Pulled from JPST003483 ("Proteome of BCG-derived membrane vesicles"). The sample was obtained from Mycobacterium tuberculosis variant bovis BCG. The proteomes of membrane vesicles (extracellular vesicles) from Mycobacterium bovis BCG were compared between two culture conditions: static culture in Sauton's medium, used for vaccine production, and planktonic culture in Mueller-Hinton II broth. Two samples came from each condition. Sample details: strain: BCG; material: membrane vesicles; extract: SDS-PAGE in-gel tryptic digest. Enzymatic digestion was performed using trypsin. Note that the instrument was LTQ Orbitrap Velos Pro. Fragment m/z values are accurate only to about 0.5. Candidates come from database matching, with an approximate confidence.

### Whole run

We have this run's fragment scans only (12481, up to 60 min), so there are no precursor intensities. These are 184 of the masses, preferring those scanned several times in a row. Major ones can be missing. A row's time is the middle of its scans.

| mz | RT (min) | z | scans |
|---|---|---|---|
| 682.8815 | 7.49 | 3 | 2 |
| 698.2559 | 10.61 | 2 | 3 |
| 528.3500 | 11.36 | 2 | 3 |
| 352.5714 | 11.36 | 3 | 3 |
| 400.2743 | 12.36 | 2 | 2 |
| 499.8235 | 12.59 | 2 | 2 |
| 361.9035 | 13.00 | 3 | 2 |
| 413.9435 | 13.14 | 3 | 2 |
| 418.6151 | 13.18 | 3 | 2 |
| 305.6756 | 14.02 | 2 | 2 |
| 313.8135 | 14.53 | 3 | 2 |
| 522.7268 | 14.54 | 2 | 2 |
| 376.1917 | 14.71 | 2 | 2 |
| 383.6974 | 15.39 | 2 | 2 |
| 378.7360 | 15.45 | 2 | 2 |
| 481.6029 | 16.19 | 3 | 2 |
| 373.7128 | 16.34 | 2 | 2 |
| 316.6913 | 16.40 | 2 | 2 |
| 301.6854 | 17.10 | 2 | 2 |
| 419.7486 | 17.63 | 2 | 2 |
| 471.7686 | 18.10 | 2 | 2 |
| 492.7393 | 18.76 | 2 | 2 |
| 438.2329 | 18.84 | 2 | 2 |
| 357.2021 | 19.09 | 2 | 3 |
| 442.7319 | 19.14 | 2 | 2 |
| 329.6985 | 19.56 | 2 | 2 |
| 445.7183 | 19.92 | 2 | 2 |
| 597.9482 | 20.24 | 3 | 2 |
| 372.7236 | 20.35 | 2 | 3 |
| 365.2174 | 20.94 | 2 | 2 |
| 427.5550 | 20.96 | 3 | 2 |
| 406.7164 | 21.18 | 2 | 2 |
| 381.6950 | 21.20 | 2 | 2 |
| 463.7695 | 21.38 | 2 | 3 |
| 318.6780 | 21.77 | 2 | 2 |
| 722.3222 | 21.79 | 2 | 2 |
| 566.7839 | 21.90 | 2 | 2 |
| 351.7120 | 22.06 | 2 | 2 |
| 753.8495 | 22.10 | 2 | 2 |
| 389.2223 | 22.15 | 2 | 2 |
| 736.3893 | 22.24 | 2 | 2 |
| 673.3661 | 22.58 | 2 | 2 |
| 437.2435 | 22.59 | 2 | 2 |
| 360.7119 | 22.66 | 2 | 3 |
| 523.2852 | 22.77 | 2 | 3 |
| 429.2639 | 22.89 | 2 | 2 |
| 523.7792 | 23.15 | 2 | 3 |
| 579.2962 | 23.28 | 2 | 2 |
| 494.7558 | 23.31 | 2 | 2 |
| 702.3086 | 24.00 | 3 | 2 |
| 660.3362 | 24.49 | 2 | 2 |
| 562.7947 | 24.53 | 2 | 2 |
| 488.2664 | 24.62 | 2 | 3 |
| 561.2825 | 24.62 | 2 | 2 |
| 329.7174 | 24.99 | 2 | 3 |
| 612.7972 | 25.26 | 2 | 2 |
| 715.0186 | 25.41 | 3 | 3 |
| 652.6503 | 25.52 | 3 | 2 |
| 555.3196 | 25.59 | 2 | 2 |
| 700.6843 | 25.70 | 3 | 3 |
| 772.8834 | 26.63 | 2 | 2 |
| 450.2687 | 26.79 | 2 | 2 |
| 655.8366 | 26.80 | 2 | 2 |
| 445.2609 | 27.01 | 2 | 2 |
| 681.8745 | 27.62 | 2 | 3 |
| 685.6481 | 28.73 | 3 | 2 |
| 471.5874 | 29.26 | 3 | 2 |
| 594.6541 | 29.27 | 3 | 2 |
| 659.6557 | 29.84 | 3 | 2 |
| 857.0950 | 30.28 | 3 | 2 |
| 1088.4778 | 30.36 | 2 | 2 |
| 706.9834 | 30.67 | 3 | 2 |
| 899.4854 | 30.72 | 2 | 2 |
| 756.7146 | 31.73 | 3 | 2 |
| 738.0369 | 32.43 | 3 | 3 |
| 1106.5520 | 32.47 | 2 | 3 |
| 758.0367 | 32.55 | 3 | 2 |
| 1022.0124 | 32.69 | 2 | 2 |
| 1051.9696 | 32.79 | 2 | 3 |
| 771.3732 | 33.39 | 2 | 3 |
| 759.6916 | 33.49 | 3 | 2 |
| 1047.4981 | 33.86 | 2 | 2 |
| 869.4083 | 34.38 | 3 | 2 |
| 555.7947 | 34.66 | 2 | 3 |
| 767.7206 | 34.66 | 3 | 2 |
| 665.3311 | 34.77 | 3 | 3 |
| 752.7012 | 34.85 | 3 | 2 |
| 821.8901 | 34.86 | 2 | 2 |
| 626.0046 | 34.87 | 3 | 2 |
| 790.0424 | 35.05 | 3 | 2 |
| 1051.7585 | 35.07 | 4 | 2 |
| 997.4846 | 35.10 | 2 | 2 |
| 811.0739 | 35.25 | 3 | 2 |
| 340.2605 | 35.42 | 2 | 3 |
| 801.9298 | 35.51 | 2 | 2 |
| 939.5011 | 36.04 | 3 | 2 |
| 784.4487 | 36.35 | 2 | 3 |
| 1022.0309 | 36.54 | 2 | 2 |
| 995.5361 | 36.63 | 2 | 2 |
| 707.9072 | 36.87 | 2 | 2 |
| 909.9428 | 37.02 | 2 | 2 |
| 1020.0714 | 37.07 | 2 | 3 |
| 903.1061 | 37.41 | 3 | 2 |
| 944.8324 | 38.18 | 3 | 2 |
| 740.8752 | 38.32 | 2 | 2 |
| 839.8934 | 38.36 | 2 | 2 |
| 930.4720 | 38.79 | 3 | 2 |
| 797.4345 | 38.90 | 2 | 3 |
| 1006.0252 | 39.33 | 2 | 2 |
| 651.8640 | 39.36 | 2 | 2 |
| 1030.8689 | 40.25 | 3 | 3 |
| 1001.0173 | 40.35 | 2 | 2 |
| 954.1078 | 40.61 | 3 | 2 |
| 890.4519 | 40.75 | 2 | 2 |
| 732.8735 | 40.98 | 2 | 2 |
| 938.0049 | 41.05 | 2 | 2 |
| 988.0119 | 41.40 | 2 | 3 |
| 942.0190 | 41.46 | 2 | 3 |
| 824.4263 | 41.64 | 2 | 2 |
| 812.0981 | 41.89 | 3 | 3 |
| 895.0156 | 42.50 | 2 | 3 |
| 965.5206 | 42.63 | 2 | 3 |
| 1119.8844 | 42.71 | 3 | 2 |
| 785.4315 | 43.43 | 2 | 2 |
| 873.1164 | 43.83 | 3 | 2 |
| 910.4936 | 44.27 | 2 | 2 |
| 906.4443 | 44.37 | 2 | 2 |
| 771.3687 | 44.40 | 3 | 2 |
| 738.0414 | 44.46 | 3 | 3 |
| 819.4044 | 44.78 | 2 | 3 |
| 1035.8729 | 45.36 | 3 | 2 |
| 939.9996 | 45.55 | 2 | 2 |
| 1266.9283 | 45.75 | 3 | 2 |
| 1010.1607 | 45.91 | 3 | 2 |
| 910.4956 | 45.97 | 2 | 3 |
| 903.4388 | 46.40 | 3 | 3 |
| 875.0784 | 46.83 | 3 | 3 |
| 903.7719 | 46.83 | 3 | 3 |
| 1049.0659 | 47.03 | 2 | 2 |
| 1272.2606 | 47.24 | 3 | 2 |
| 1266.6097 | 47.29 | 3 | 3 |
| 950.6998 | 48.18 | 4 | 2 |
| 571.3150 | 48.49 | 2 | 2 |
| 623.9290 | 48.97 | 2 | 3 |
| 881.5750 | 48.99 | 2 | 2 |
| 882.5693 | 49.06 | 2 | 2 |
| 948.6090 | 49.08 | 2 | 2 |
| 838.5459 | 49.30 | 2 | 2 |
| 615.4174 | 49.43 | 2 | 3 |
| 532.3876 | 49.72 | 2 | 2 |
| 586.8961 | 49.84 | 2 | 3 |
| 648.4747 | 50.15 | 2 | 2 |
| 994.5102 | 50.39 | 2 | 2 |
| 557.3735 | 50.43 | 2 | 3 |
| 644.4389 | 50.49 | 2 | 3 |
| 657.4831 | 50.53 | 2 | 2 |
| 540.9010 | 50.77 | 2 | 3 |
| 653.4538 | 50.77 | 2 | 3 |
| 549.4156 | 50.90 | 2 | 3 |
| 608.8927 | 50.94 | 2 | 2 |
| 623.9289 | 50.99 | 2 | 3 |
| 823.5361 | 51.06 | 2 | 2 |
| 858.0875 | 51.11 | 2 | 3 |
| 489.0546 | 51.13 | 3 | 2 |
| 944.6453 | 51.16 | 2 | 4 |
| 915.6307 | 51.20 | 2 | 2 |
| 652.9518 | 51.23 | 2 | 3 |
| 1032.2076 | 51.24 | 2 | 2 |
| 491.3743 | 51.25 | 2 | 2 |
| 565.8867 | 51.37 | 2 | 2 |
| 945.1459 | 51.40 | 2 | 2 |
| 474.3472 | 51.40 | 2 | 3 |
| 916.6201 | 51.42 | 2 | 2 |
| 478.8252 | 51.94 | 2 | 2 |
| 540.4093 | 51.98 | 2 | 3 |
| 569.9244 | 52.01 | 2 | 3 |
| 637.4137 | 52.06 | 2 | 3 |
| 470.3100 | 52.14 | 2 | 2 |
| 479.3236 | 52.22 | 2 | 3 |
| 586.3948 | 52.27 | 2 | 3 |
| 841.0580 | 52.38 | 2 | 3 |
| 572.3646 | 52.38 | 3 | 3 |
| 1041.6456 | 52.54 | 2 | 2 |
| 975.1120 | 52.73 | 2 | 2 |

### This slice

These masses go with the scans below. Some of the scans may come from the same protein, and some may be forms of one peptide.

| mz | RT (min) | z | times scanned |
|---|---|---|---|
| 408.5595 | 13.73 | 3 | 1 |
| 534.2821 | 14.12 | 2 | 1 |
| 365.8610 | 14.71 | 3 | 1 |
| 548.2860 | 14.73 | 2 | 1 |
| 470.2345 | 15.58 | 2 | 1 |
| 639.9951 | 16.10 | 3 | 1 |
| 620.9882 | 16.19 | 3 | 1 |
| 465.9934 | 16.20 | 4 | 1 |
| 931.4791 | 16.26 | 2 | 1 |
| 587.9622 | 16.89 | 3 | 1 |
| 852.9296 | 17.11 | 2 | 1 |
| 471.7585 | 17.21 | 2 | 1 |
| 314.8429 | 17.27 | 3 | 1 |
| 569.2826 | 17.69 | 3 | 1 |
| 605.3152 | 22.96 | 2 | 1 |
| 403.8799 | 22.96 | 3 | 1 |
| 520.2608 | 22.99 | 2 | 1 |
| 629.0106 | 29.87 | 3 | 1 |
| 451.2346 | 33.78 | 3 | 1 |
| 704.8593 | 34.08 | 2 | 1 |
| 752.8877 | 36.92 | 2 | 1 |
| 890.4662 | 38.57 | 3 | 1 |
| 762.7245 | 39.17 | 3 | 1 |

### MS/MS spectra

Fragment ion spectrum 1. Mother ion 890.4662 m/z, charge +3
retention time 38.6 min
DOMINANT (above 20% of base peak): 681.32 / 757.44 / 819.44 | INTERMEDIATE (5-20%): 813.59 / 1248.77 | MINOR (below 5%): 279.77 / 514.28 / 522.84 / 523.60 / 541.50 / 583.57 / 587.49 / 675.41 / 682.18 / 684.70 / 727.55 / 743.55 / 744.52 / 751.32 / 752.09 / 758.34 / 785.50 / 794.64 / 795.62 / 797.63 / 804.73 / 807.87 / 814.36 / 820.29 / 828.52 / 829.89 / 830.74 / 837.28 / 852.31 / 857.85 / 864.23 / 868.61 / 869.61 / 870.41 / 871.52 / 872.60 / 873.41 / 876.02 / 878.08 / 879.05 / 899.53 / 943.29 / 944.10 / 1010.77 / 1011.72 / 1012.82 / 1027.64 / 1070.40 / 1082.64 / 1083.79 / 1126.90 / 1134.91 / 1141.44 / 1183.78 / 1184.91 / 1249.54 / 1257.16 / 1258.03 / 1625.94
Possible sequences:
* VDADLDRLLATLAEEQATADRLNR (confidence 0.90)
Source protein: UPF0603 protein Rv2345 (Rv2345, P9WFJ5)
Identified fragments: 279.77 [y4++], 587.49 [y10++], 829.89 [y15++], 943.29 [y17++ +LL], 681.32 [y18+++ +R], 819.44 [y22+++], 813.59 [b15++], 828.52 [y7-NH3+], 757.44 [y20+++ or a7+]

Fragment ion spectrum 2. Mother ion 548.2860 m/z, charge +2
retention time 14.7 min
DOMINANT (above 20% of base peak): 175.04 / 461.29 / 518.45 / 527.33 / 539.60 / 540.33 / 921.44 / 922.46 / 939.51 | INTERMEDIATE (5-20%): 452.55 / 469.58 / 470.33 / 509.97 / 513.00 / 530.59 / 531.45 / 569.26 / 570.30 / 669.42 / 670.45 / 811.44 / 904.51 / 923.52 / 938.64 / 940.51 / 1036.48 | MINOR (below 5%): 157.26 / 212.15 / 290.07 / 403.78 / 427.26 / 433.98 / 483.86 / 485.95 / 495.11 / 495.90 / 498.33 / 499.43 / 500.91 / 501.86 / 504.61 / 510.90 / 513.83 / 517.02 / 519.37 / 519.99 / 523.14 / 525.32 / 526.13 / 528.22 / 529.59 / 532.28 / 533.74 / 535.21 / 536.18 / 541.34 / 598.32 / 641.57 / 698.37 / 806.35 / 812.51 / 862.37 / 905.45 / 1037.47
Possible sequences:
* RQLEAAHDR (confidence 0.99)
Source protein: UPF0603 protein Rv2345 (Rv2345, P9WFJ5)
Identified fragments: 175.04 [y1+ +R], 427.26 [y3+ +HD], 498.33 [y4+ +A], 569.26 [y5+ +A], 698.37 [y6+ +E], 811.44 [y7+ +L], 939.51 [y8+ +Q], 470.33 [y8++], 527.33 [b4+], 598.32 [b5+ +A], 669.42 [b6+ +A], 921.44 [b8+ +HD], 904.51 [b8-NH3+], 461.29 [b8++ or y8-H2O++], 539.60 [prec-H2O++], 528.22 [b4+ isotope], 570.30 [y5+ isotope], 670.45 [b6+ isotope], 812.51 [y7+ isotope], 905.45 [b8-NH3+ isotope], 922.46 [b8+ isotope], 940.51 [y8+ isotope]

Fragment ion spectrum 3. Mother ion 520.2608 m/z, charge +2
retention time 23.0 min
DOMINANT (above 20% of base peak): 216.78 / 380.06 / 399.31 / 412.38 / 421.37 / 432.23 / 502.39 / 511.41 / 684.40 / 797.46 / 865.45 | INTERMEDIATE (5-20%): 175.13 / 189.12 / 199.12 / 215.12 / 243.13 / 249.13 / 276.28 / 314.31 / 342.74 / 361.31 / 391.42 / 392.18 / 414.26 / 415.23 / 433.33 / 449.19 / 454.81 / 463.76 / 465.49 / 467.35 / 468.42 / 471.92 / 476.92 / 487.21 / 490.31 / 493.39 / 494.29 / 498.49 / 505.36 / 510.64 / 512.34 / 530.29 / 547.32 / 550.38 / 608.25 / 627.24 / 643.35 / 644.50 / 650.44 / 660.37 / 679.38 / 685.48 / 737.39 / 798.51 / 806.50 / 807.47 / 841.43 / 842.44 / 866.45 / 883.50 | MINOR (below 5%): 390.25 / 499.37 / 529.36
Possible sequences:
* SEYIDTRR (confidence 0.99)
Source protein: UPF0603 protein Rv2345 (Rv2345, P9WFJ5)
Identified fragments: 175.13 [y1+ +R], 432.23 [y3+ +TR], 547.32 [y4+ +D], 660.37 [y5+ +I], 412.38 [y6++ +Y], 476.92 [y7++ +E], 380.06 [b3+ +SEY], 608.25 [b5+ +ID], 865.45 [b7+ +TR], 414.26 [y3-H2O+], 415.23 [y3-NH3+], 529.36 [y4-H2O+], 530.29 [y4-NH3+], 643.35 [y5-NH3+], 199.12 [b2-H2O+], 189.12 [a2+], 511.41 [prec-H2O++], 433.33 [y3+ isotope], 644.50 [y5-NH3+ isotope], 866.45 [b7+ isotope]

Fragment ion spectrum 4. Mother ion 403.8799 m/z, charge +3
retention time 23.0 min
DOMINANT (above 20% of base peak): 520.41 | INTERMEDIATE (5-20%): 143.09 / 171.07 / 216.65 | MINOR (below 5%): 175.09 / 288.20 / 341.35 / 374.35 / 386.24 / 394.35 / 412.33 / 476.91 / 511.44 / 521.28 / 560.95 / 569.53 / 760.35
Possible sequences:
* AVSEYIDTRR (confidence 0.99)
Source protein: UPF0603 protein Rv2345 (Rv2345, P9WFJ5)
Identified fragments: 216.65 [y3++ +TRR], 520.41 [y8++], 171.07 [b2+ +AV], 560.95 [y9-H2O++], 760.35 [b7-H2O+], 143.09 [a2+]

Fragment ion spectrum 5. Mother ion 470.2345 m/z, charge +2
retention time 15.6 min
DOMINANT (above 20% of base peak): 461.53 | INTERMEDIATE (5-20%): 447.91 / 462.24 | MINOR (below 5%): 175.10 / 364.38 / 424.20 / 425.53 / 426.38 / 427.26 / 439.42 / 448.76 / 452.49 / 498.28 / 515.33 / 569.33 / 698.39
Possible sequences:
* QLEAAHDR (confidence 0.99)
Source protein: UPF0603 protein Rv2345 (Rv2345, P9WFJ5)
Identified fragments: 427.26 [y3+ +HDR], 698.39 [y6+ +EAA], 461.53 [prec-H2O++]

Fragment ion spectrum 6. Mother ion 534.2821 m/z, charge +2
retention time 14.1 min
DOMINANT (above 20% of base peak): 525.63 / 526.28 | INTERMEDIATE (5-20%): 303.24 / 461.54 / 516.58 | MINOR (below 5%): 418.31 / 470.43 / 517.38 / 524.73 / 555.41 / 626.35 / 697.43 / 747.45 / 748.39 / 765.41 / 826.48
Possible sequences:
* QLEAAHDRK (confidence 0.99)
Source protein: UPF0603 protein Rv2345 (Rv2345, P9WFJ5)
Identified fragments: 303.24 [y2+ +RK], 418.31 [y3+ +D], 555.41 [y4+ +H], 626.35 [y5+ +A], 697.43 [y6+ +A], 826.48 [y7+ +E], 765.41 [b7+], 747.45 [b7-H2O+], 748.39 [b7-NH3+], 525.63 [prec-H2O++]

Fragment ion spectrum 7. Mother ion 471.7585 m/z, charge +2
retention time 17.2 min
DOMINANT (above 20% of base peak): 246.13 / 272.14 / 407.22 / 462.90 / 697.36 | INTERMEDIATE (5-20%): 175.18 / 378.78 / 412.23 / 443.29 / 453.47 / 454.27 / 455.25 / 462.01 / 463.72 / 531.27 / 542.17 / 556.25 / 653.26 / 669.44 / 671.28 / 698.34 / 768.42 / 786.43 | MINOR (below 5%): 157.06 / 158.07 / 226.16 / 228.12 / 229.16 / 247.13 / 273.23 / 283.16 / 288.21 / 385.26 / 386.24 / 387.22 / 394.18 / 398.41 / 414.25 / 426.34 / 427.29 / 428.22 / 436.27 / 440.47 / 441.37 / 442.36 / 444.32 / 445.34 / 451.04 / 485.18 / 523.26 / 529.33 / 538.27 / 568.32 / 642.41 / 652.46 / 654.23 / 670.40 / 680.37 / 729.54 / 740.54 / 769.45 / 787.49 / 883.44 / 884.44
Possible sequences:
* RGSIGPEAR (confidence 0.99)
Source protein: UPF0603 protein Rv2345 (Rv2345, P9WFJ5)
Identified fragments: 175.18 [y1+ +R], 246.13 [y2+ +A], 529.33 [y5+ +GPE], 786.43 [y8+ +GSI], 414.25 [b4+], 568.32 [b6+ +GP], 697.36 [b7+ +E], 158.07 [y1-NH3+], 229.16 [y2-NH3+], 680.37 [b7-NH3+], 386.24 [a4+], 443.29 [a5+], 454.27 [b5-NH3+ or y4-H2O+], 462.90 [prec-H2O++], 698.34 [b7+ isotope], 787.49 [y8+ isotope]

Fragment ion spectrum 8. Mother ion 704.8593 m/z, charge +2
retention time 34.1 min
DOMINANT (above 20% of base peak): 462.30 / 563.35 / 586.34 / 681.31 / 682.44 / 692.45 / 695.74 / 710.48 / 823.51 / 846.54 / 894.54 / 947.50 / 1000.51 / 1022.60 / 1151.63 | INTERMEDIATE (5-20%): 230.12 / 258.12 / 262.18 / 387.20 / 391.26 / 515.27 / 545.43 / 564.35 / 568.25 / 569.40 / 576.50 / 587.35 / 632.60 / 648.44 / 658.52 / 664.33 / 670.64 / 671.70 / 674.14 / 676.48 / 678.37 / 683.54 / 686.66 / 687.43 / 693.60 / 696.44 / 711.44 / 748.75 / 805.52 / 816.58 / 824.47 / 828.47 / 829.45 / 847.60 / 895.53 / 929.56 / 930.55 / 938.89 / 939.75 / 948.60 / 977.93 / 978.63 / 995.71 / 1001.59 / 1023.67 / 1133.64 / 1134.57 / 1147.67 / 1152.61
Possible sequences:
* [Carbamidomethyl]-SLEQALFTAESR (confidence 0.70)
Source protein: UPF0603 protein Rv2345 (Rv2345, P9WFJ5), if the peptide is right
Identified fragments: 262.18 [y2+ +SR], 391.26 [y3+ +E], 462.30 [y4+ +A], 563.35 [y5+ +T], 710.48 [y6+ +F], 823.51 [y7+ +L], 894.54 [y8+ +A], 1022.60 [y9+ +Q], 1151.63 [y10+ +E], 576.50 [y10++], 258.12 [b2+ +[Carbamidomethyl]-SL], 387.20 [b3+ +E], 515.27 [b4+ +Q], 586.34 [b5+ +A], 846.54 [b7+ +LF], 947.50 [b8+ +T], 1147.67 [b10+ +AE], 545.43 [y5-H2O+], 805.52 [y7-H2O+], 1133.64 [y10-H2O+], 1134.57 [y10-NH3+], 568.25 [b5-H2O+], 682.44 [b6-NH3+], 828.47 [b7-H2O+], 829.45 [b7-NH3+], 929.56 [b8-H2O+], 1000.51 [b9-H2O+], 230.12 [a2+], 564.35 [y5+ isotope], 587.35 [b5+ isotope], 683.54 [b6-NH3+ isotope], 711.44 [y6+ isotope], 824.47 [y7+ isotope], 847.60 [b7+ isotope], 895.53 [y8+ isotope], 948.60 [b8+ isotope], 1023.67 [y9+ isotope], 1152.61 [y10+ isotope]

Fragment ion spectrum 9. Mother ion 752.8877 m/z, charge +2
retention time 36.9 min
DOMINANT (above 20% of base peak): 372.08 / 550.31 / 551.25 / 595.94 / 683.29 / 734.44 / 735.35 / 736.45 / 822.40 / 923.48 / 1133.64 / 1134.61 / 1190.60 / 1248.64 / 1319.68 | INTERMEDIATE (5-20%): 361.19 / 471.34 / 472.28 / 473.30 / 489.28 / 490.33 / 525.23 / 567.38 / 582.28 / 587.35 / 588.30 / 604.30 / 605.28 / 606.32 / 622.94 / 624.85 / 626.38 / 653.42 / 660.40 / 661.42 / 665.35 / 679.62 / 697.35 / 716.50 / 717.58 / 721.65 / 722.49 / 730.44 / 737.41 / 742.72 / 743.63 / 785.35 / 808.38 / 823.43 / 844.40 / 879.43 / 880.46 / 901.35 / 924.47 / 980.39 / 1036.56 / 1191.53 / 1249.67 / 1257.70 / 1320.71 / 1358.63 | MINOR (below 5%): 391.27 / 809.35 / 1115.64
Possible sequences:
* [Carbamidomethyl]-GAADPLTAFDQLTK (confidence 0.70)
Source protein: UPF0603 protein Rv2345 (Rv2345, P9WFJ5), if the peptide is right
Identified fragments: 361.19 [y3+ +LTK], 489.28 [y4+ +Q], 604.30 [y5+ +D], 822.40 [y7+ +AF], 923.48 [y8+ +T], 1036.56 [y9+ +L], 1133.64 [y10+ +P], 567.38 [y10++], 1248.64 [y11+ +D], 624.85 [y11++], 1319.68 [y12+ +A], 660.40 [y12++], 372.08 [b4+], 582.28 [b6+ +PL], 683.29 [b7+ +T], 901.35 [b9+ +AF], 1257.70 [b12+ +DQL], 1358.63 [b13+ +T], 471.34 [y4-H2O+], 472.28 [y4-NH3+], 587.35 [y5-NH3+], 734.44 [y6-NH3+], 1115.64 [y10-H2O+], 665.35 [b7-H2O+], 605.28 [y5+ isotope], 823.43 [y7+ isotope], 924.47 [y8+ isotope], 1134.61 [y10+ isotope], 1249.67 [y11+ isotope], 1320.71 [y12+ isotope]

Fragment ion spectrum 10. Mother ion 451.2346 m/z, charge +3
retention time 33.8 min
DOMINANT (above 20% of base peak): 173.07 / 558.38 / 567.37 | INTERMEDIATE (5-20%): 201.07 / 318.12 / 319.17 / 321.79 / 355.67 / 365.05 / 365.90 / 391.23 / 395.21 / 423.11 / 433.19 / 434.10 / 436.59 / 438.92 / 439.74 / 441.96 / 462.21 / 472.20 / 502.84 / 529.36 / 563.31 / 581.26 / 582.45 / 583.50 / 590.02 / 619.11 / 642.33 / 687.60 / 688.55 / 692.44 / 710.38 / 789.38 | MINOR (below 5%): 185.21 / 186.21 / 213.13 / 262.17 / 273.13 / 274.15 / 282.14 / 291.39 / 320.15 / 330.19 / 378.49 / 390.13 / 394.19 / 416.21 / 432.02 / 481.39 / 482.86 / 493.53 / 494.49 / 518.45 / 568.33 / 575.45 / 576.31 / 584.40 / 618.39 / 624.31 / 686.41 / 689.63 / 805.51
Possible sequences:
* SLEQALFTAESR (confidence 0.99)
Source protein: UPF0603 protein Rv2345 (Rv2345, P9WFJ5)
Identified fragments: 262.17 [y2+ +SR], 391.23 [y3+ +E], 462.21 [y4+ +A], 563.31 [y5+ +T], 710.38 [y6+ +F], 355.67 [y6++], 576.31 [y10++], 201.07 [b2+ +SL], 330.19 [b3+ +E], 529.36 [b5+ +QA], 642.33 [b6+ +L], 789.38 [b7+ +F], 395.21 [b7++], 438.92 [y8-H2O++], 502.84 [y9-H2O++], 567.37 [y10-H2O++], 472.20 [b9-H2O++], 173.07 [a2+]

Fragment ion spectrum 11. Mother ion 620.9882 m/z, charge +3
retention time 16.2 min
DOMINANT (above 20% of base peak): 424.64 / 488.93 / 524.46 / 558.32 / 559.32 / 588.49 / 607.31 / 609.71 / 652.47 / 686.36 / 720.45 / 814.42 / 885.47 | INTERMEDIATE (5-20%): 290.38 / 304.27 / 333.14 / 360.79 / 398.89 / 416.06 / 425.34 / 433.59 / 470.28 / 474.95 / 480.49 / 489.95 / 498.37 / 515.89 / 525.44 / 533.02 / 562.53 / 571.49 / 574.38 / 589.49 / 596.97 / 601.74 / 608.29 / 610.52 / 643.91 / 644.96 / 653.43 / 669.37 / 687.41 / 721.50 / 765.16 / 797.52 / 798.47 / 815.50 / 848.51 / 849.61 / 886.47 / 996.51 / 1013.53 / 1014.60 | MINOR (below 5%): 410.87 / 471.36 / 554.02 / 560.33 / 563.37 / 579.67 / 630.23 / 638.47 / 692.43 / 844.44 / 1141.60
Possible sequences:
* RANQHLQQAQQPQTGR (confidence 0.99)
Source protein: UPF0603 protein Rv2345 (Rv2345, P9WFJ5)
Identified fragments: 333.14 [y3+ +TGR], 558.32 [y5+ +PQ], 686.36 [y6+ +Q], 814.42 [y7+ +Q], 885.47 [y8+ +A], 1013.53 [y9+ +Q], 1141.60 [y10+ +Q], 571.49 [y10++], 470.28 [b4+], 607.31 [b5+ +H], 304.27 [b5++], 720.45 [b6+ +L], 360.79 [b6++], 848.51 [b7+ +Q], 488.93 [b8++ +Q], 524.46 [b9++ +A], 588.49 [b10++ +Q], 652.47 [b11++ +Q], 669.37 [y6-NH3+], 996.51 [y9-NH3+], 498.37 [y9-H2O++], 562.53 [y10-H2O++], 471.36 [b4+ isotope], 559.32 [y5+ isotope], 608.29 [b5+ isotope], 687.41 [y6+ isotope], 721.50 [b6+ isotope], 849.61 [b7+ isotope], 886.47 [y8+ isotope], 1014.60 [y9+ isotope]

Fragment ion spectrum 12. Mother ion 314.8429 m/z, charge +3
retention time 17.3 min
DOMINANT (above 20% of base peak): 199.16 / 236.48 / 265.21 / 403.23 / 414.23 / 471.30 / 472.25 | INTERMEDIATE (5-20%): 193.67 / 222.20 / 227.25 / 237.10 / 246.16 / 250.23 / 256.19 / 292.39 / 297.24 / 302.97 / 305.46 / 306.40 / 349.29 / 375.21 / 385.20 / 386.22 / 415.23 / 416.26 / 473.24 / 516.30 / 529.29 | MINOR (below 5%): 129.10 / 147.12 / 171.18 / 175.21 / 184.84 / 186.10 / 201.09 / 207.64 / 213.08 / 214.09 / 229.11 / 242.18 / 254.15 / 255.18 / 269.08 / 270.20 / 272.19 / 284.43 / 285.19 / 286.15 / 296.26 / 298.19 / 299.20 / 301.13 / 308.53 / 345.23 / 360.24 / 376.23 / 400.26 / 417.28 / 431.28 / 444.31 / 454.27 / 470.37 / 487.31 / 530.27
The same neutral mass as scan 7, in a different charge state and at about the same time. Shared peaks include that scan's b4+, y1+, y2+ and y5+.
Possible sequences:
* RGSIGPEAR (confidence 0.99)
Source protein: UPF0603 protein Rv2345 (Rv2345, P9WFJ5)
Identified fragments: 175.21 [y1+ +R], 246.16 [y2+ +A], 375.21 [y3+ +E], 237.10 [y4++ +P], 529.29 [y5+ +G], 265.21 [y5++], 214.09 [b2+ +RG], 301.13 [b3+ +S], 414.23 [b4+ +I], 471.30 [b5+ +G], 227.25 [b5-H2O++], 129.10 [a1+], 376.23 [y3+ isotope], 415.23 [b4+ isotope], 530.27 [y5+ isotope]

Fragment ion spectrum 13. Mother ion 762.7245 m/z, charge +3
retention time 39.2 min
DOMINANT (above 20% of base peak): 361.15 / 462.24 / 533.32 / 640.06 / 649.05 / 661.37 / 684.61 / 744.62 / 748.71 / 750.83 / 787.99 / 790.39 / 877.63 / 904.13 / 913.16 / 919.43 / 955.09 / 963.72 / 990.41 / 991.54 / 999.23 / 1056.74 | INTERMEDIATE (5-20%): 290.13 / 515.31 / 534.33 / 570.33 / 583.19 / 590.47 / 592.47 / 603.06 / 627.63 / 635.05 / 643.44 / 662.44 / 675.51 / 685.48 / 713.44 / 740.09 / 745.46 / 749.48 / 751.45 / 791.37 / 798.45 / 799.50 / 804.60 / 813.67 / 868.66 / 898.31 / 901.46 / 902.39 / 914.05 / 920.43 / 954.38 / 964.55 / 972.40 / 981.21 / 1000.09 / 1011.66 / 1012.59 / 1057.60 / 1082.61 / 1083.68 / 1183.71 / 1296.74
Possible sequences:
* VDADLDRLLATLAEEQATADR (confidence 0.99)
Source protein: UPF0603 protein Rv2345 (Rv2345, P9WFJ5)
Identified fragments: 290.13 [y2+ +DR], 361.15 [y3+ +A], 462.24 [y4+ +T], 533.32 [y5+ +A], 661.37 [y6+ +Q], 790.39 [y7+ +E], 919.43 [y8+ +E], 990.41 [y9+ +A], 603.06 [y11++ +TL], 751.45 [y14++ +LLA], 1011.66 [b9+], 1082.61 [b10+ +A], 1183.71 [b11+ +T], 592.47 [b11++], 1296.74 [b12+ +L], 649.05 [b12++], 684.61 [b13++ +A], 813.67 [b15++ +EE], 877.63 [b16++ +Q], 913.16 [b17++ +A], 963.72 [b18++ +T], 999.23 [b19++ +A], 1056.74 [b20++ +D], 515.31 [y5-H2O+], 901.46 [y8-H2O+], 640.06 [b12-H2O++], 675.51 [b13-H2O++], 740.09 [b14-H2O++], 804.60 [b15-H2O++], 868.66 [b16-H2O++], 904.13 [b17-H2O++], 534.33 [y5+ isotope], 662.44 [y6+ isotope], 791.37 [y7+ isotope], 920.43 [y8+ isotope], 991.54 [y9+ isotope], 1012.59 [b9+ isotope], 1083.68 [b10+ isotope]

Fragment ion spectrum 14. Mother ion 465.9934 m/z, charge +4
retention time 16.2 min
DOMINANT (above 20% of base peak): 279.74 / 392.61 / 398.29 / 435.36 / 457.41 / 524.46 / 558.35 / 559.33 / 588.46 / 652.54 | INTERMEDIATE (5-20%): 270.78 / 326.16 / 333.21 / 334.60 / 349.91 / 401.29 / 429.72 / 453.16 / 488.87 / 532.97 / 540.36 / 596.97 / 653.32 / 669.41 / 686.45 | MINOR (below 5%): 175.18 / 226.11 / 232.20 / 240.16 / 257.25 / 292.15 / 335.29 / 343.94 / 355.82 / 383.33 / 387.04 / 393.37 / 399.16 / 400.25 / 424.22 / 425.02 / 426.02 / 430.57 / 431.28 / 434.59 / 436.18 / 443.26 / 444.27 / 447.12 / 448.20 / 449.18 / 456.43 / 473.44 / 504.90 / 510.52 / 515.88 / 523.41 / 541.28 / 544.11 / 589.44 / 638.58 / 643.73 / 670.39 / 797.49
The same neutral mass as scan 11, at another charge and at about the same time. The peaks in common include scan 11's b8++, b9++, b10++, b11++, y3+, y5+ and y6+.
Possible sequences:
* RANQHLQQAQQPQTGR (confidence 0.99)
Source protein: UPF0603 protein Rv2345 (Rv2345, P9WFJ5)
Identified fragments: 175.18 [y1+ +R], 232.20 [y2+ +G], 333.21 [y3+ +T], 558.35 [y5+ +PQ], 279.74 [y5++], 686.45 [y6+ +Q], 488.87 [b8++], 524.46 [b9++ +A], 588.46 [b10++ +Q], 392.61 [b10+++], 652.54 [b11++ +Q], 435.36 [b11+++], 540.36 [y5-H2O+], 453.16 [b4-NH3+], 559.33 [y5+ isotope]

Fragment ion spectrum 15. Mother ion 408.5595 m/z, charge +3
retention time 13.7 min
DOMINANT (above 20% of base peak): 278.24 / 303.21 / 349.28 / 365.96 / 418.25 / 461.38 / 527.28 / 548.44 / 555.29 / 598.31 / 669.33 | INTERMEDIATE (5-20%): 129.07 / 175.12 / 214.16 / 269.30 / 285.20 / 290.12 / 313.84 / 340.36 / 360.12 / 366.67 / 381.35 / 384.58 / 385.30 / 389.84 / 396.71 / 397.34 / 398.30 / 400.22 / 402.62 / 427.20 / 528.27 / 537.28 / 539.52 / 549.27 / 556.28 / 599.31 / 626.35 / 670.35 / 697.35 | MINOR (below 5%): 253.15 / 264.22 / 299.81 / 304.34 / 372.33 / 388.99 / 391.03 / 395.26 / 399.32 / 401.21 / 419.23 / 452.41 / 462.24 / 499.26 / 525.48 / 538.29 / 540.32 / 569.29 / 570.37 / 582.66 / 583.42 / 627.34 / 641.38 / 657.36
Compared with scan 2, the neutral mass is about 128.10 Da heavier. Shared peaks include scan 2's b4+, b5+ and b6+. Moved by the same mass: scan 2's y1+ to 303.21 (y2+ here), y3+ to 555.29 (y4+ here), y4+ to 626.35 (y5+ here), y5+ to 697.35 (y6+ here).
Possible sequences:
* RQLEAAHDRK (confidence 0.99)
Source protein: UPF0603 protein Rv2345 (Rv2345, P9WFJ5)
Identified fragments: 303.21 [y2+ +RK], 418.25 [y3+ +D], 555.29 [y4+ +H], 278.24 [y4++], 626.35 [y5+ +A], 313.84 [y5++], 697.35 [y6+ +A], 349.28 [y6++], 285.20 [b2+ +RQ], 398.30 [b3+ +L], 527.28 [b4+ +E], 598.31 [b5+ +A], 299.81 [b5++], 669.33 [b6+ +A], 461.38 [b8++ +HD], 539.52 [b9++ +R], 360.12 [b9+++], 400.22 [y3-H2O+], 537.28 [y4-H2O+], 340.36 [y6-H2O++], 402.62 [prec-H2O+++], 399.32 [b3+ isotope], 419.23 [y3+ isotope], 528.27 [b4+ isotope], 556.28 [y4+ isotope], 599.31 [b5+ isotope], 670.35 [b6+ isotope]

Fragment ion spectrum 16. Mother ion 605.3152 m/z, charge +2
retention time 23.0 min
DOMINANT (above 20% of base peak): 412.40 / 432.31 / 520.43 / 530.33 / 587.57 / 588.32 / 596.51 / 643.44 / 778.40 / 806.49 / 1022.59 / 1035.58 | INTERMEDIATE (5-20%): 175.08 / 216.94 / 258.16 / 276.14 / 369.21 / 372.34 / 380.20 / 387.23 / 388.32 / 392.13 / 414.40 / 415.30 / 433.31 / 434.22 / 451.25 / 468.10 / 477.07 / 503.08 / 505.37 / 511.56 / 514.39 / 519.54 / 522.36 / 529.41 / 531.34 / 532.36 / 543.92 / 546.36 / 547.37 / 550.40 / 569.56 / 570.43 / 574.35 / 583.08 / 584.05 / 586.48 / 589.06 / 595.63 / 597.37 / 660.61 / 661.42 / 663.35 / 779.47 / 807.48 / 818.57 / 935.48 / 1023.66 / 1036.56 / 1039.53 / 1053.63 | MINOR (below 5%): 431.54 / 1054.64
Compared with scan 3, this peptide measures about 170.11 Da heavier. The peaks in common include scan 3's y1+, y3+, y4+ and y6++. Shifted by that mass: scan 3's b3+ to 550.40 (b5+ here), b5+ to 778.40 (b7+ here), b7+ to 1035.58 (b9+ here).
Possible sequences:
* AVSEYIDTRR (confidence 0.99)
Source protein: UPF0603 protein Rv2345 (Rv2345, P9WFJ5)
Identified fragments: 175.08 [y1+ +R], 432.31 [y3+ +TR], 547.37 [y4+ +D], 412.40 [y6++ +YI], 1039.53 [y8+ +SE], 520.43 [y8++], 258.16 [b3+ +AVS], 387.23 [b4+ +E], 550.40 [b5+ +Y], 663.35 [b6+ +I], 778.40 [b7+ +D], 1035.58 [b9+ +TR], 414.40 [y3-H2O+], 415.30 [y3-NH3+], 529.41 [y4-H2O+], 530.33 [y4-NH3+], 643.44 [y5-NH3+], 806.49 [y6-NH3+], 935.48 [y7-NH3+], 369.21 [b4-H2O+], 532.36 [b5-H2O+], 522.36 [a5+], 596.51 [prec-H2O++], 433.31 [y3+ isotope], 531.34 [y4-NH3+ isotope], 779.47 [b7+ isotope], 807.48 [y6-NH3+ isotope], 1036.56 [b9+ isotope]

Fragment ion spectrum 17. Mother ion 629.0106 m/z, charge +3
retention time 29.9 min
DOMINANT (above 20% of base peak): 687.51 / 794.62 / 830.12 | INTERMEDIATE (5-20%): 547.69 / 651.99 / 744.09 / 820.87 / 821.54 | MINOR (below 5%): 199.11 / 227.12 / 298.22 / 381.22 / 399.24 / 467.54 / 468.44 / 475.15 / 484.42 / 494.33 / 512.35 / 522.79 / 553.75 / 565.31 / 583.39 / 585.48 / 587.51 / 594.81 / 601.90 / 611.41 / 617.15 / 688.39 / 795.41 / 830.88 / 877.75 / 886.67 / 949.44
Possible sequences:
* LLATLAEEQATADRLNR (confidence 0.99)
Source protein: UPF0603 protein Rv2345 (Rv2345, P9WFJ5)
Identified fragments: 587.51 [y10++], 651.99 [y11++ +E], 687.51 [y12++ +A], 744.09 [y13++ +L], 794.62 [y14++ +T], 830.12 [y15++ +A], 886.67 [y16++ +L], 227.12 [b2+ +LL], 298.22 [b3+ +A], 399.24 [b4+ +T], 512.35 [b5+ +L], 583.39 [b6+ +A], 820.87 [y15-H2O++], 494.33 [b5-H2O+], 565.31 [b6-H2O+], 199.11 [a2+]

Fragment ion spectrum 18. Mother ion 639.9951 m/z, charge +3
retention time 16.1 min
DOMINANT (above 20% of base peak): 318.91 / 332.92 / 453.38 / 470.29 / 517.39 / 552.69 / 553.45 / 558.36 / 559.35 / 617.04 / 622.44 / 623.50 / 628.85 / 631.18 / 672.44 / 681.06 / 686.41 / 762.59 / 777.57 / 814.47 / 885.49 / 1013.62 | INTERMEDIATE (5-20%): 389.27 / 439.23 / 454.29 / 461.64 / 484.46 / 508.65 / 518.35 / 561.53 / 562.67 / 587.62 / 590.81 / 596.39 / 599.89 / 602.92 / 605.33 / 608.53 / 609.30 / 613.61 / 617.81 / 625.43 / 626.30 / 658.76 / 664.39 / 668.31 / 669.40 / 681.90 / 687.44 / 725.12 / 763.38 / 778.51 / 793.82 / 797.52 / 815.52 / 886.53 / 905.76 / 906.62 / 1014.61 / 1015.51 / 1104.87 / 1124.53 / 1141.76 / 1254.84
Compared with scan 14, this peptide measures about 57.02 Da heavier. Shared peaks include that scan's y5+ and y6+. Moved by the same mass, divided by the ion's charge: scan 14's b8++ to 517.39, b9++ to 552.69, b10++ to 617.04, b11++ to 681.06.
Possible sequences:
* RANQH[Carbamidomethyl]LQQAQQPQTGR (confidence 0.85)
Source protein: UPF0603 protein Rv2345 (Rv2345, P9WFJ5)
Identified fragments: 558.36 [y5+], 686.41 [y6+ +Q], 814.47 [y7+ +Q], 885.49 [y8+ +A], 1013.62 [y9+ +Q], 1141.76 [y10+ +Q], 1254.84 [y11+ +L], 725.12 [y12++ +H[Carbamidomethyl]], 470.29 [b4+], 664.39 [b5+ +H[Carbamidomethyl]], 332.92 [b5++], 777.57 [b6+ +L], 389.27 [b6++], 453.38 [b7++ +Q], 517.39 [b8++ +Q], 552.69 [b9++ +A], 617.04 [b10++ +Q], 681.06 [b11++ +Q], 668.31 [y6-H2O+], 669.40 [y6-NH3+], 1124.53 [y10-NH3+], 559.35 [y5+ isotope], 687.44 [y6+ isotope], 778.51 [b6+ isotope], 815.52 [y7+ isotope], 886.53 [y8+ isotope], 1014.61 [y9+ isotope]

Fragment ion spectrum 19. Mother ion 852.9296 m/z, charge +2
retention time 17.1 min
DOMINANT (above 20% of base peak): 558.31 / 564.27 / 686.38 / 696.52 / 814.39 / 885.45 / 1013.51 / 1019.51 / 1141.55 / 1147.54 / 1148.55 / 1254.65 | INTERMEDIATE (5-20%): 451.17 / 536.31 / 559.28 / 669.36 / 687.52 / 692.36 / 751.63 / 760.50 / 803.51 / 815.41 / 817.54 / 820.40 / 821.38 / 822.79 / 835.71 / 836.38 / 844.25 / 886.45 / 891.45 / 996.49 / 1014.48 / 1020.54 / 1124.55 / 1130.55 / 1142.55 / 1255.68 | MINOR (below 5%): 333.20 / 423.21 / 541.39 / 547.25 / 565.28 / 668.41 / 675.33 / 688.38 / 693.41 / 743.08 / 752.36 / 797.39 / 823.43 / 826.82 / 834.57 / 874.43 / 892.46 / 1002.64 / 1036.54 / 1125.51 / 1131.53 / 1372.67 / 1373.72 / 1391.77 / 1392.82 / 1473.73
Compared with scan 11, the neutral mass is about 156.10 Da lighter. Shared peaks include that scan's y3+, y5+, y6+, y7+, y8+, y9+ and y10+. Moved by the same mass: scan 11's b5+ to 451.17 (b4+ here), b6+ to 564.27 (b5+ here), b7+ to 692.36 (b6+ here).
Possible sequences:
* ANQHLQQAQQPQTGR (confidence 0.99)
Source protein: UPF0603 protein Rv2345 (Rv2345, P9WFJ5)
Identified fragments: 333.20 [y3+ +TGR], 558.31 [y5+ +PQ], 686.38 [y6+ +Q], 814.39 [y7+ +Q], 885.45 [y8+ +A], 1013.51 [y9+ +Q], 1141.55 [y10+ +Q], 1254.65 [y11+ +L], 1391.77 [y12+ +H], 696.52 [y12++], 760.50 [y13++ +Q], 817.54 [y14++ +N], 451.17 [b4+], 564.27 [b5+ +L], 692.36 [b6+ +Q], 820.40 [b7+ +Q], 891.45 [b8+ +A], 1019.51 [b9+ +Q], 1147.54 [b10+ +Q], 1372.67 [b12+ +PQ], 1473.73 [b13+ +T], 668.41 [y6-H2O+], 669.36 [y6-NH3+], 797.39 [y7-NH3+], 996.49 [y9-NH3+], 1124.55 [y10-NH3+], 751.63 [y13-H2O++], 547.25 [b5-NH3+], 675.33 [b6-NH3+], 803.51 [b7-NH3+], 874.43 [b8-NH3+], 1130.55 [b10-NH3+], 423.21 [a4+], 536.31 [a5+], 844.25 [prec-H2O++], 559.28 [y5+ isotope], 565.28 [b5+ isotope], 687.52 [y6+ isotope], 693.41 [b6+ isotope], 815.41 [y7+ isotope], 821.38 [b7+ isotope], 886.45 [y8+ isotope], 892.46 [b8+ isotope], 1014.48 [y9+ isotope], 1020.54 [b9+ isotope], 1125.51 [y10-NH3+ isotope], 1131.53 [b10-NH3+ isotope], 1142.55 [y10+ isotope], 1148.55 [b10+ isotope], 1255.68 [y11+ isotope], 1392.82 [y12+ isotope]

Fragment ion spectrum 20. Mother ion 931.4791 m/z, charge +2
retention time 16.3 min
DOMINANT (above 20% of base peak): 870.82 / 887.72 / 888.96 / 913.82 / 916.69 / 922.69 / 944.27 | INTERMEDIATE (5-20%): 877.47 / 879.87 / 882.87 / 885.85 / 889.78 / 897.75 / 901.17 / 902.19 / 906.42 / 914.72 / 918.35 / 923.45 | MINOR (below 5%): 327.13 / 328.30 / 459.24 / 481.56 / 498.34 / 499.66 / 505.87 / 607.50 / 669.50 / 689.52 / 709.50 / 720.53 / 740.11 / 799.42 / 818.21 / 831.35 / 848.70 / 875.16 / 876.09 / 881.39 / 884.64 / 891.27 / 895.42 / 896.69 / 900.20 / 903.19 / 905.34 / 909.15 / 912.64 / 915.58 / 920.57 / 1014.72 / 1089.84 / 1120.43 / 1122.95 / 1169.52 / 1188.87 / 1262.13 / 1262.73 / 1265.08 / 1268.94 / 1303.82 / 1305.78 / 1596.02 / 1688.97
Possible sequences:
* RANQHLQQAQQPQTGR selected as M+1 (confidence 0.40)
Source protein: UPF0603 protein Rv2345 (Rv2345, P9WFJ5), if the peptide is right
Identified fragments: 1303.82 [b11+], 498.34 [y9-H2O++], 831.35 [b7-NH3+]

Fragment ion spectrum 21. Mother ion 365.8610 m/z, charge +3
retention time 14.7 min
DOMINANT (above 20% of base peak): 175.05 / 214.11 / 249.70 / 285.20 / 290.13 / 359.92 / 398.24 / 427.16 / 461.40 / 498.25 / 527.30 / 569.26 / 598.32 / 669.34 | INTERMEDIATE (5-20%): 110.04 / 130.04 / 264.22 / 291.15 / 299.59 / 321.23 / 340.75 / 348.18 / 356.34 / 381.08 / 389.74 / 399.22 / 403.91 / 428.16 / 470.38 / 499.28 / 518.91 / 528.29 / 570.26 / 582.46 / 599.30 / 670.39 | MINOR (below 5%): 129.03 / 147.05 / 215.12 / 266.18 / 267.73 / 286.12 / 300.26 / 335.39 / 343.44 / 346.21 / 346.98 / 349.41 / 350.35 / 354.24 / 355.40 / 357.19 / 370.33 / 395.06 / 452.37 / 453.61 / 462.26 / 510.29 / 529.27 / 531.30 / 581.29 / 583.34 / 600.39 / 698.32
The same neutral mass as scan 2, at another charge and at about the same time. Shared peaks include scan 2's b5+, b6+, y1+, y3+, y4+, y5+, y6+ and y8++.
Possible sequences:
* RQLEAAHDR (confidence 0.99)
Source protein: UPF0603 protein Rv2345 (Rv2345, P9WFJ5)
Identified fragments: 175.05 [y1+ +R], 290.13 [y2+ +D], 427.16 [y3+ +H], 214.11 [y3++], 498.25 [y4+ +A], 249.70 [y4++], 569.26 [y5+ +A], 698.32 [y6+ +E], 470.38 [y8++ +QL], 398.24 [b3+ +RQL], 527.30 [b4+ +E], 264.22 [b4++], 598.32 [b5+ +A], 669.34 [b6+ +A], 403.91 [b7++ +H], 370.33 [a3+], 285.20 [b2+ or y5++], 461.40 [b8++ or y8-H2O++], 359.92 [prec-H2O+++], 110.04 [imm H], 399.22 [b3+ isotope], 428.16 [y3+ isotope], 499.28 [y4+ isotope], 528.29 [b4+ isotope], 570.26 [y5+ isotope], 599.30 [b5+ isotope], 670.39 [b6+ isotope]

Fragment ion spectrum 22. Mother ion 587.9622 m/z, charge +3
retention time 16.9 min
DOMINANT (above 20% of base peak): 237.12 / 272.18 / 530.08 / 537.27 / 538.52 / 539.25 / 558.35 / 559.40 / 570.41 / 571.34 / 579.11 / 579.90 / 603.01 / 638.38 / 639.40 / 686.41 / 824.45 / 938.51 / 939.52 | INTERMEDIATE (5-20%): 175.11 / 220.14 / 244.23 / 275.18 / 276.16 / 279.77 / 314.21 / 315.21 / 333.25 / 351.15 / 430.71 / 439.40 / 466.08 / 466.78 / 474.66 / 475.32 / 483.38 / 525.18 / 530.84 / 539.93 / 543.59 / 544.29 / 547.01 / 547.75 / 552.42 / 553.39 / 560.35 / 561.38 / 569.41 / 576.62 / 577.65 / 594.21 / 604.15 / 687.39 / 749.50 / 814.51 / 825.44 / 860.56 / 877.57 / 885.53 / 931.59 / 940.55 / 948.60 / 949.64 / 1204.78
Relative to scan 19, the neutral mass is about 57.02 Da heavier. Recurring here: that scan's y3+, y5+, y6+, y7+ and y8+. Shifted by that mass: scan 19's b6+ to 749.50, b7+ to 877.57, b8+ to 948.60, b10+ to 1204.78.
Possible sequences:
* ANQH[Carbamidomethyl]LQQAQQPQTGR (confidence 0.55)
* [Carbamidomethyl]-ANQHLQQAQQPQTGR (confidence 0.15)
Localization is not certain.
Source protein: UPF0603 protein Rv2345 (Rv2345, P9WFJ5), if the peptide is right
Identified fragments under the best match: 175.11 [y1+ +R], 333.25 [y3+ +TG], 558.35 [y5+ +PQ], 279.77 [y5++], 686.41 [y6+ +Q], 814.51 [y7+ +Q], 885.53 [y8+ +A], 314.21 [b3+ +ANQ], 749.50 [b6+ +H[Carbamidomethyl]LQ], 877.57 [b7+ +Q], 439.40 [b7++], 948.60 [b8+ +A], 474.66 [b8++], 538.52 [b9++ +Q], 1204.78 [b10+ +Q], 603.01 [b10++], 430.71 [b7-NH3++ or b7-H2O++], 559.40 [y5+ isotope], 687.39 [y6+ isotope]

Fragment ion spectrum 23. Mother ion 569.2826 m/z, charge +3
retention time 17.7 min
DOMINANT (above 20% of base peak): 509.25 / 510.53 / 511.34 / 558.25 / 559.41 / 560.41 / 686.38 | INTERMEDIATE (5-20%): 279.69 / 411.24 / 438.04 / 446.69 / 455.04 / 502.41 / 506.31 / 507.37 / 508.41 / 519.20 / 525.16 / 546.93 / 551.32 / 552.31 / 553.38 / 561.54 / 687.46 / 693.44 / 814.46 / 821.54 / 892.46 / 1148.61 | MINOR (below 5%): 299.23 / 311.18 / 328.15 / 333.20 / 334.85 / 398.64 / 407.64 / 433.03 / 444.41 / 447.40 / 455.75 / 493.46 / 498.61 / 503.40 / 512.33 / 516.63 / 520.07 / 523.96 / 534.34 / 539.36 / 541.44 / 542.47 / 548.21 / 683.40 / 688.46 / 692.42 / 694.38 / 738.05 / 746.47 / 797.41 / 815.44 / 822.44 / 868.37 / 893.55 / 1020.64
Against scan 19, the neutral mass is about 0.98 Da heavier. The peaks in common include that scan's y3+, y5+, y6+ and y7+.
Possible sequences:
* AN[Deamidated]QHLQQAQQPQTGR (confidence 0.50)
* ANQHLQ[Deamidated]QAQQPQTGR (confidence 0.20)
* ANQ[Deamidated]HLQQAQQPQTGR (confidence 0.20)
* ANQHLQQ[Deamidated]AQQPQTGR (confidence 0.05)
Localization is not certain.
Source protein: UPF0603 protein Rv2345 (Rv2345, P9WFJ5)
Identified fragments under the best match: 333.20 [y3+ +TGR], 558.25 [y5+ +PQ], 279.69 [y5++], 686.38 [y6+ +Q], 814.46 [y7+ +Q], 693.44 [b6+], 821.54 [b7+ +Q], 411.24 [b7++], 892.46 [b8+ +A], 446.69 [b8++], 1020.64 [b9+ +Q], 510.53 [b9++], 1148.61 [b10+ +Q], 738.05 [b13++ +PQT], 559.41 [y5+ isotope], 694.38 [b6+ isotope], 815.44 [y7+ isotope], 822.44 [b7+ isotope], 893.55 [b8+ isotope]

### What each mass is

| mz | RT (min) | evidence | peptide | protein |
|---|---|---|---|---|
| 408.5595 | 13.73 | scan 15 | RQLEAAHDRK | Rv2345 |
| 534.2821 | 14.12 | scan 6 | QLEAAHDRK | Rv2345 |
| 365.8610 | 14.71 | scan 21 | RQLEAAHDR | Rv2345 |
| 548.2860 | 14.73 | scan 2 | RQLEAAHDR | Rv2345 |
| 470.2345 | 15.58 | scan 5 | QLEAAHDR | Rv2345 |
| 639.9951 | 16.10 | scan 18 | RANQH[Carbamidomethyl]LQQAQQPQTGR | Rv2345 |
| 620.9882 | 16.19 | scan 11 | RANQHLQQAQQPQTGR | Rv2345 |
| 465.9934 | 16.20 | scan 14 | RANQHLQQAQQPQTGR | Rv2345 |
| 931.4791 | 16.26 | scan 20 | RANQHLQQAQQPQTGR selected as M+1 (only a guess) | Rv2345, if the peptide is right |
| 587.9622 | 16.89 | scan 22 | ANQH[Carbamidomethyl]LQQAQQPQTGR (uncertain) | Rv2345, if the peptide is right |
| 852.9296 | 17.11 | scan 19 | ANQHLQQAQQPQTGR | Rv2345 |
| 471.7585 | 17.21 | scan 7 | RGSIGPEAR | Rv2345 |
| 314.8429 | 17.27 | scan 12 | RGSIGPEAR | Rv2345 |
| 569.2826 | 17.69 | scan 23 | AN[Deamidated]QHLQQAQQPQTGR (site uncertain) | Rv2345 |
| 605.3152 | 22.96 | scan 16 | AVSEYIDTRR | Rv2345 |
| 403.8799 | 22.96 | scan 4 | AVSEYIDTRR | Rv2345 |
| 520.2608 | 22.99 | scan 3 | SEYIDTRR | Rv2345 |
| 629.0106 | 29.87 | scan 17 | LLATLAEEQATADRLNR | Rv2345 |
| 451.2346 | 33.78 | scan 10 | SLEQALFTAESR | Rv2345 |
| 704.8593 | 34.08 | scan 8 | [Carbamidomethyl]-SLEQALFTAESR (uncertain) | Rv2345, if the peptide is right |
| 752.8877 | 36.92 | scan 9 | [Carbamidomethyl]-GAADPLTAFDQLTK (uncertain) | Rv2345, if the peptide is right |
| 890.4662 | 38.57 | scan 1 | VDADLDRLLATLAEEQATADRLNR | Rv2345 |
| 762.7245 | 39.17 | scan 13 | VDADLDRLLATLAEEQATADR | Rv2345 |

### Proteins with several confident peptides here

- Scans 1, 2, 3, 4, 5, 6, 7, 10, 11, 12, 13, 14, 15, 16, 17, 18, 19, 21 and 23: 13 peptides of UPF0603 protein Rv2345 (Rv2345, P9WFJ5). These scans cover residues 444-459, 493-528, 531-548 and 556-565 of its 660 residues. Scans 8, 9, 20 and 22 may belong here too.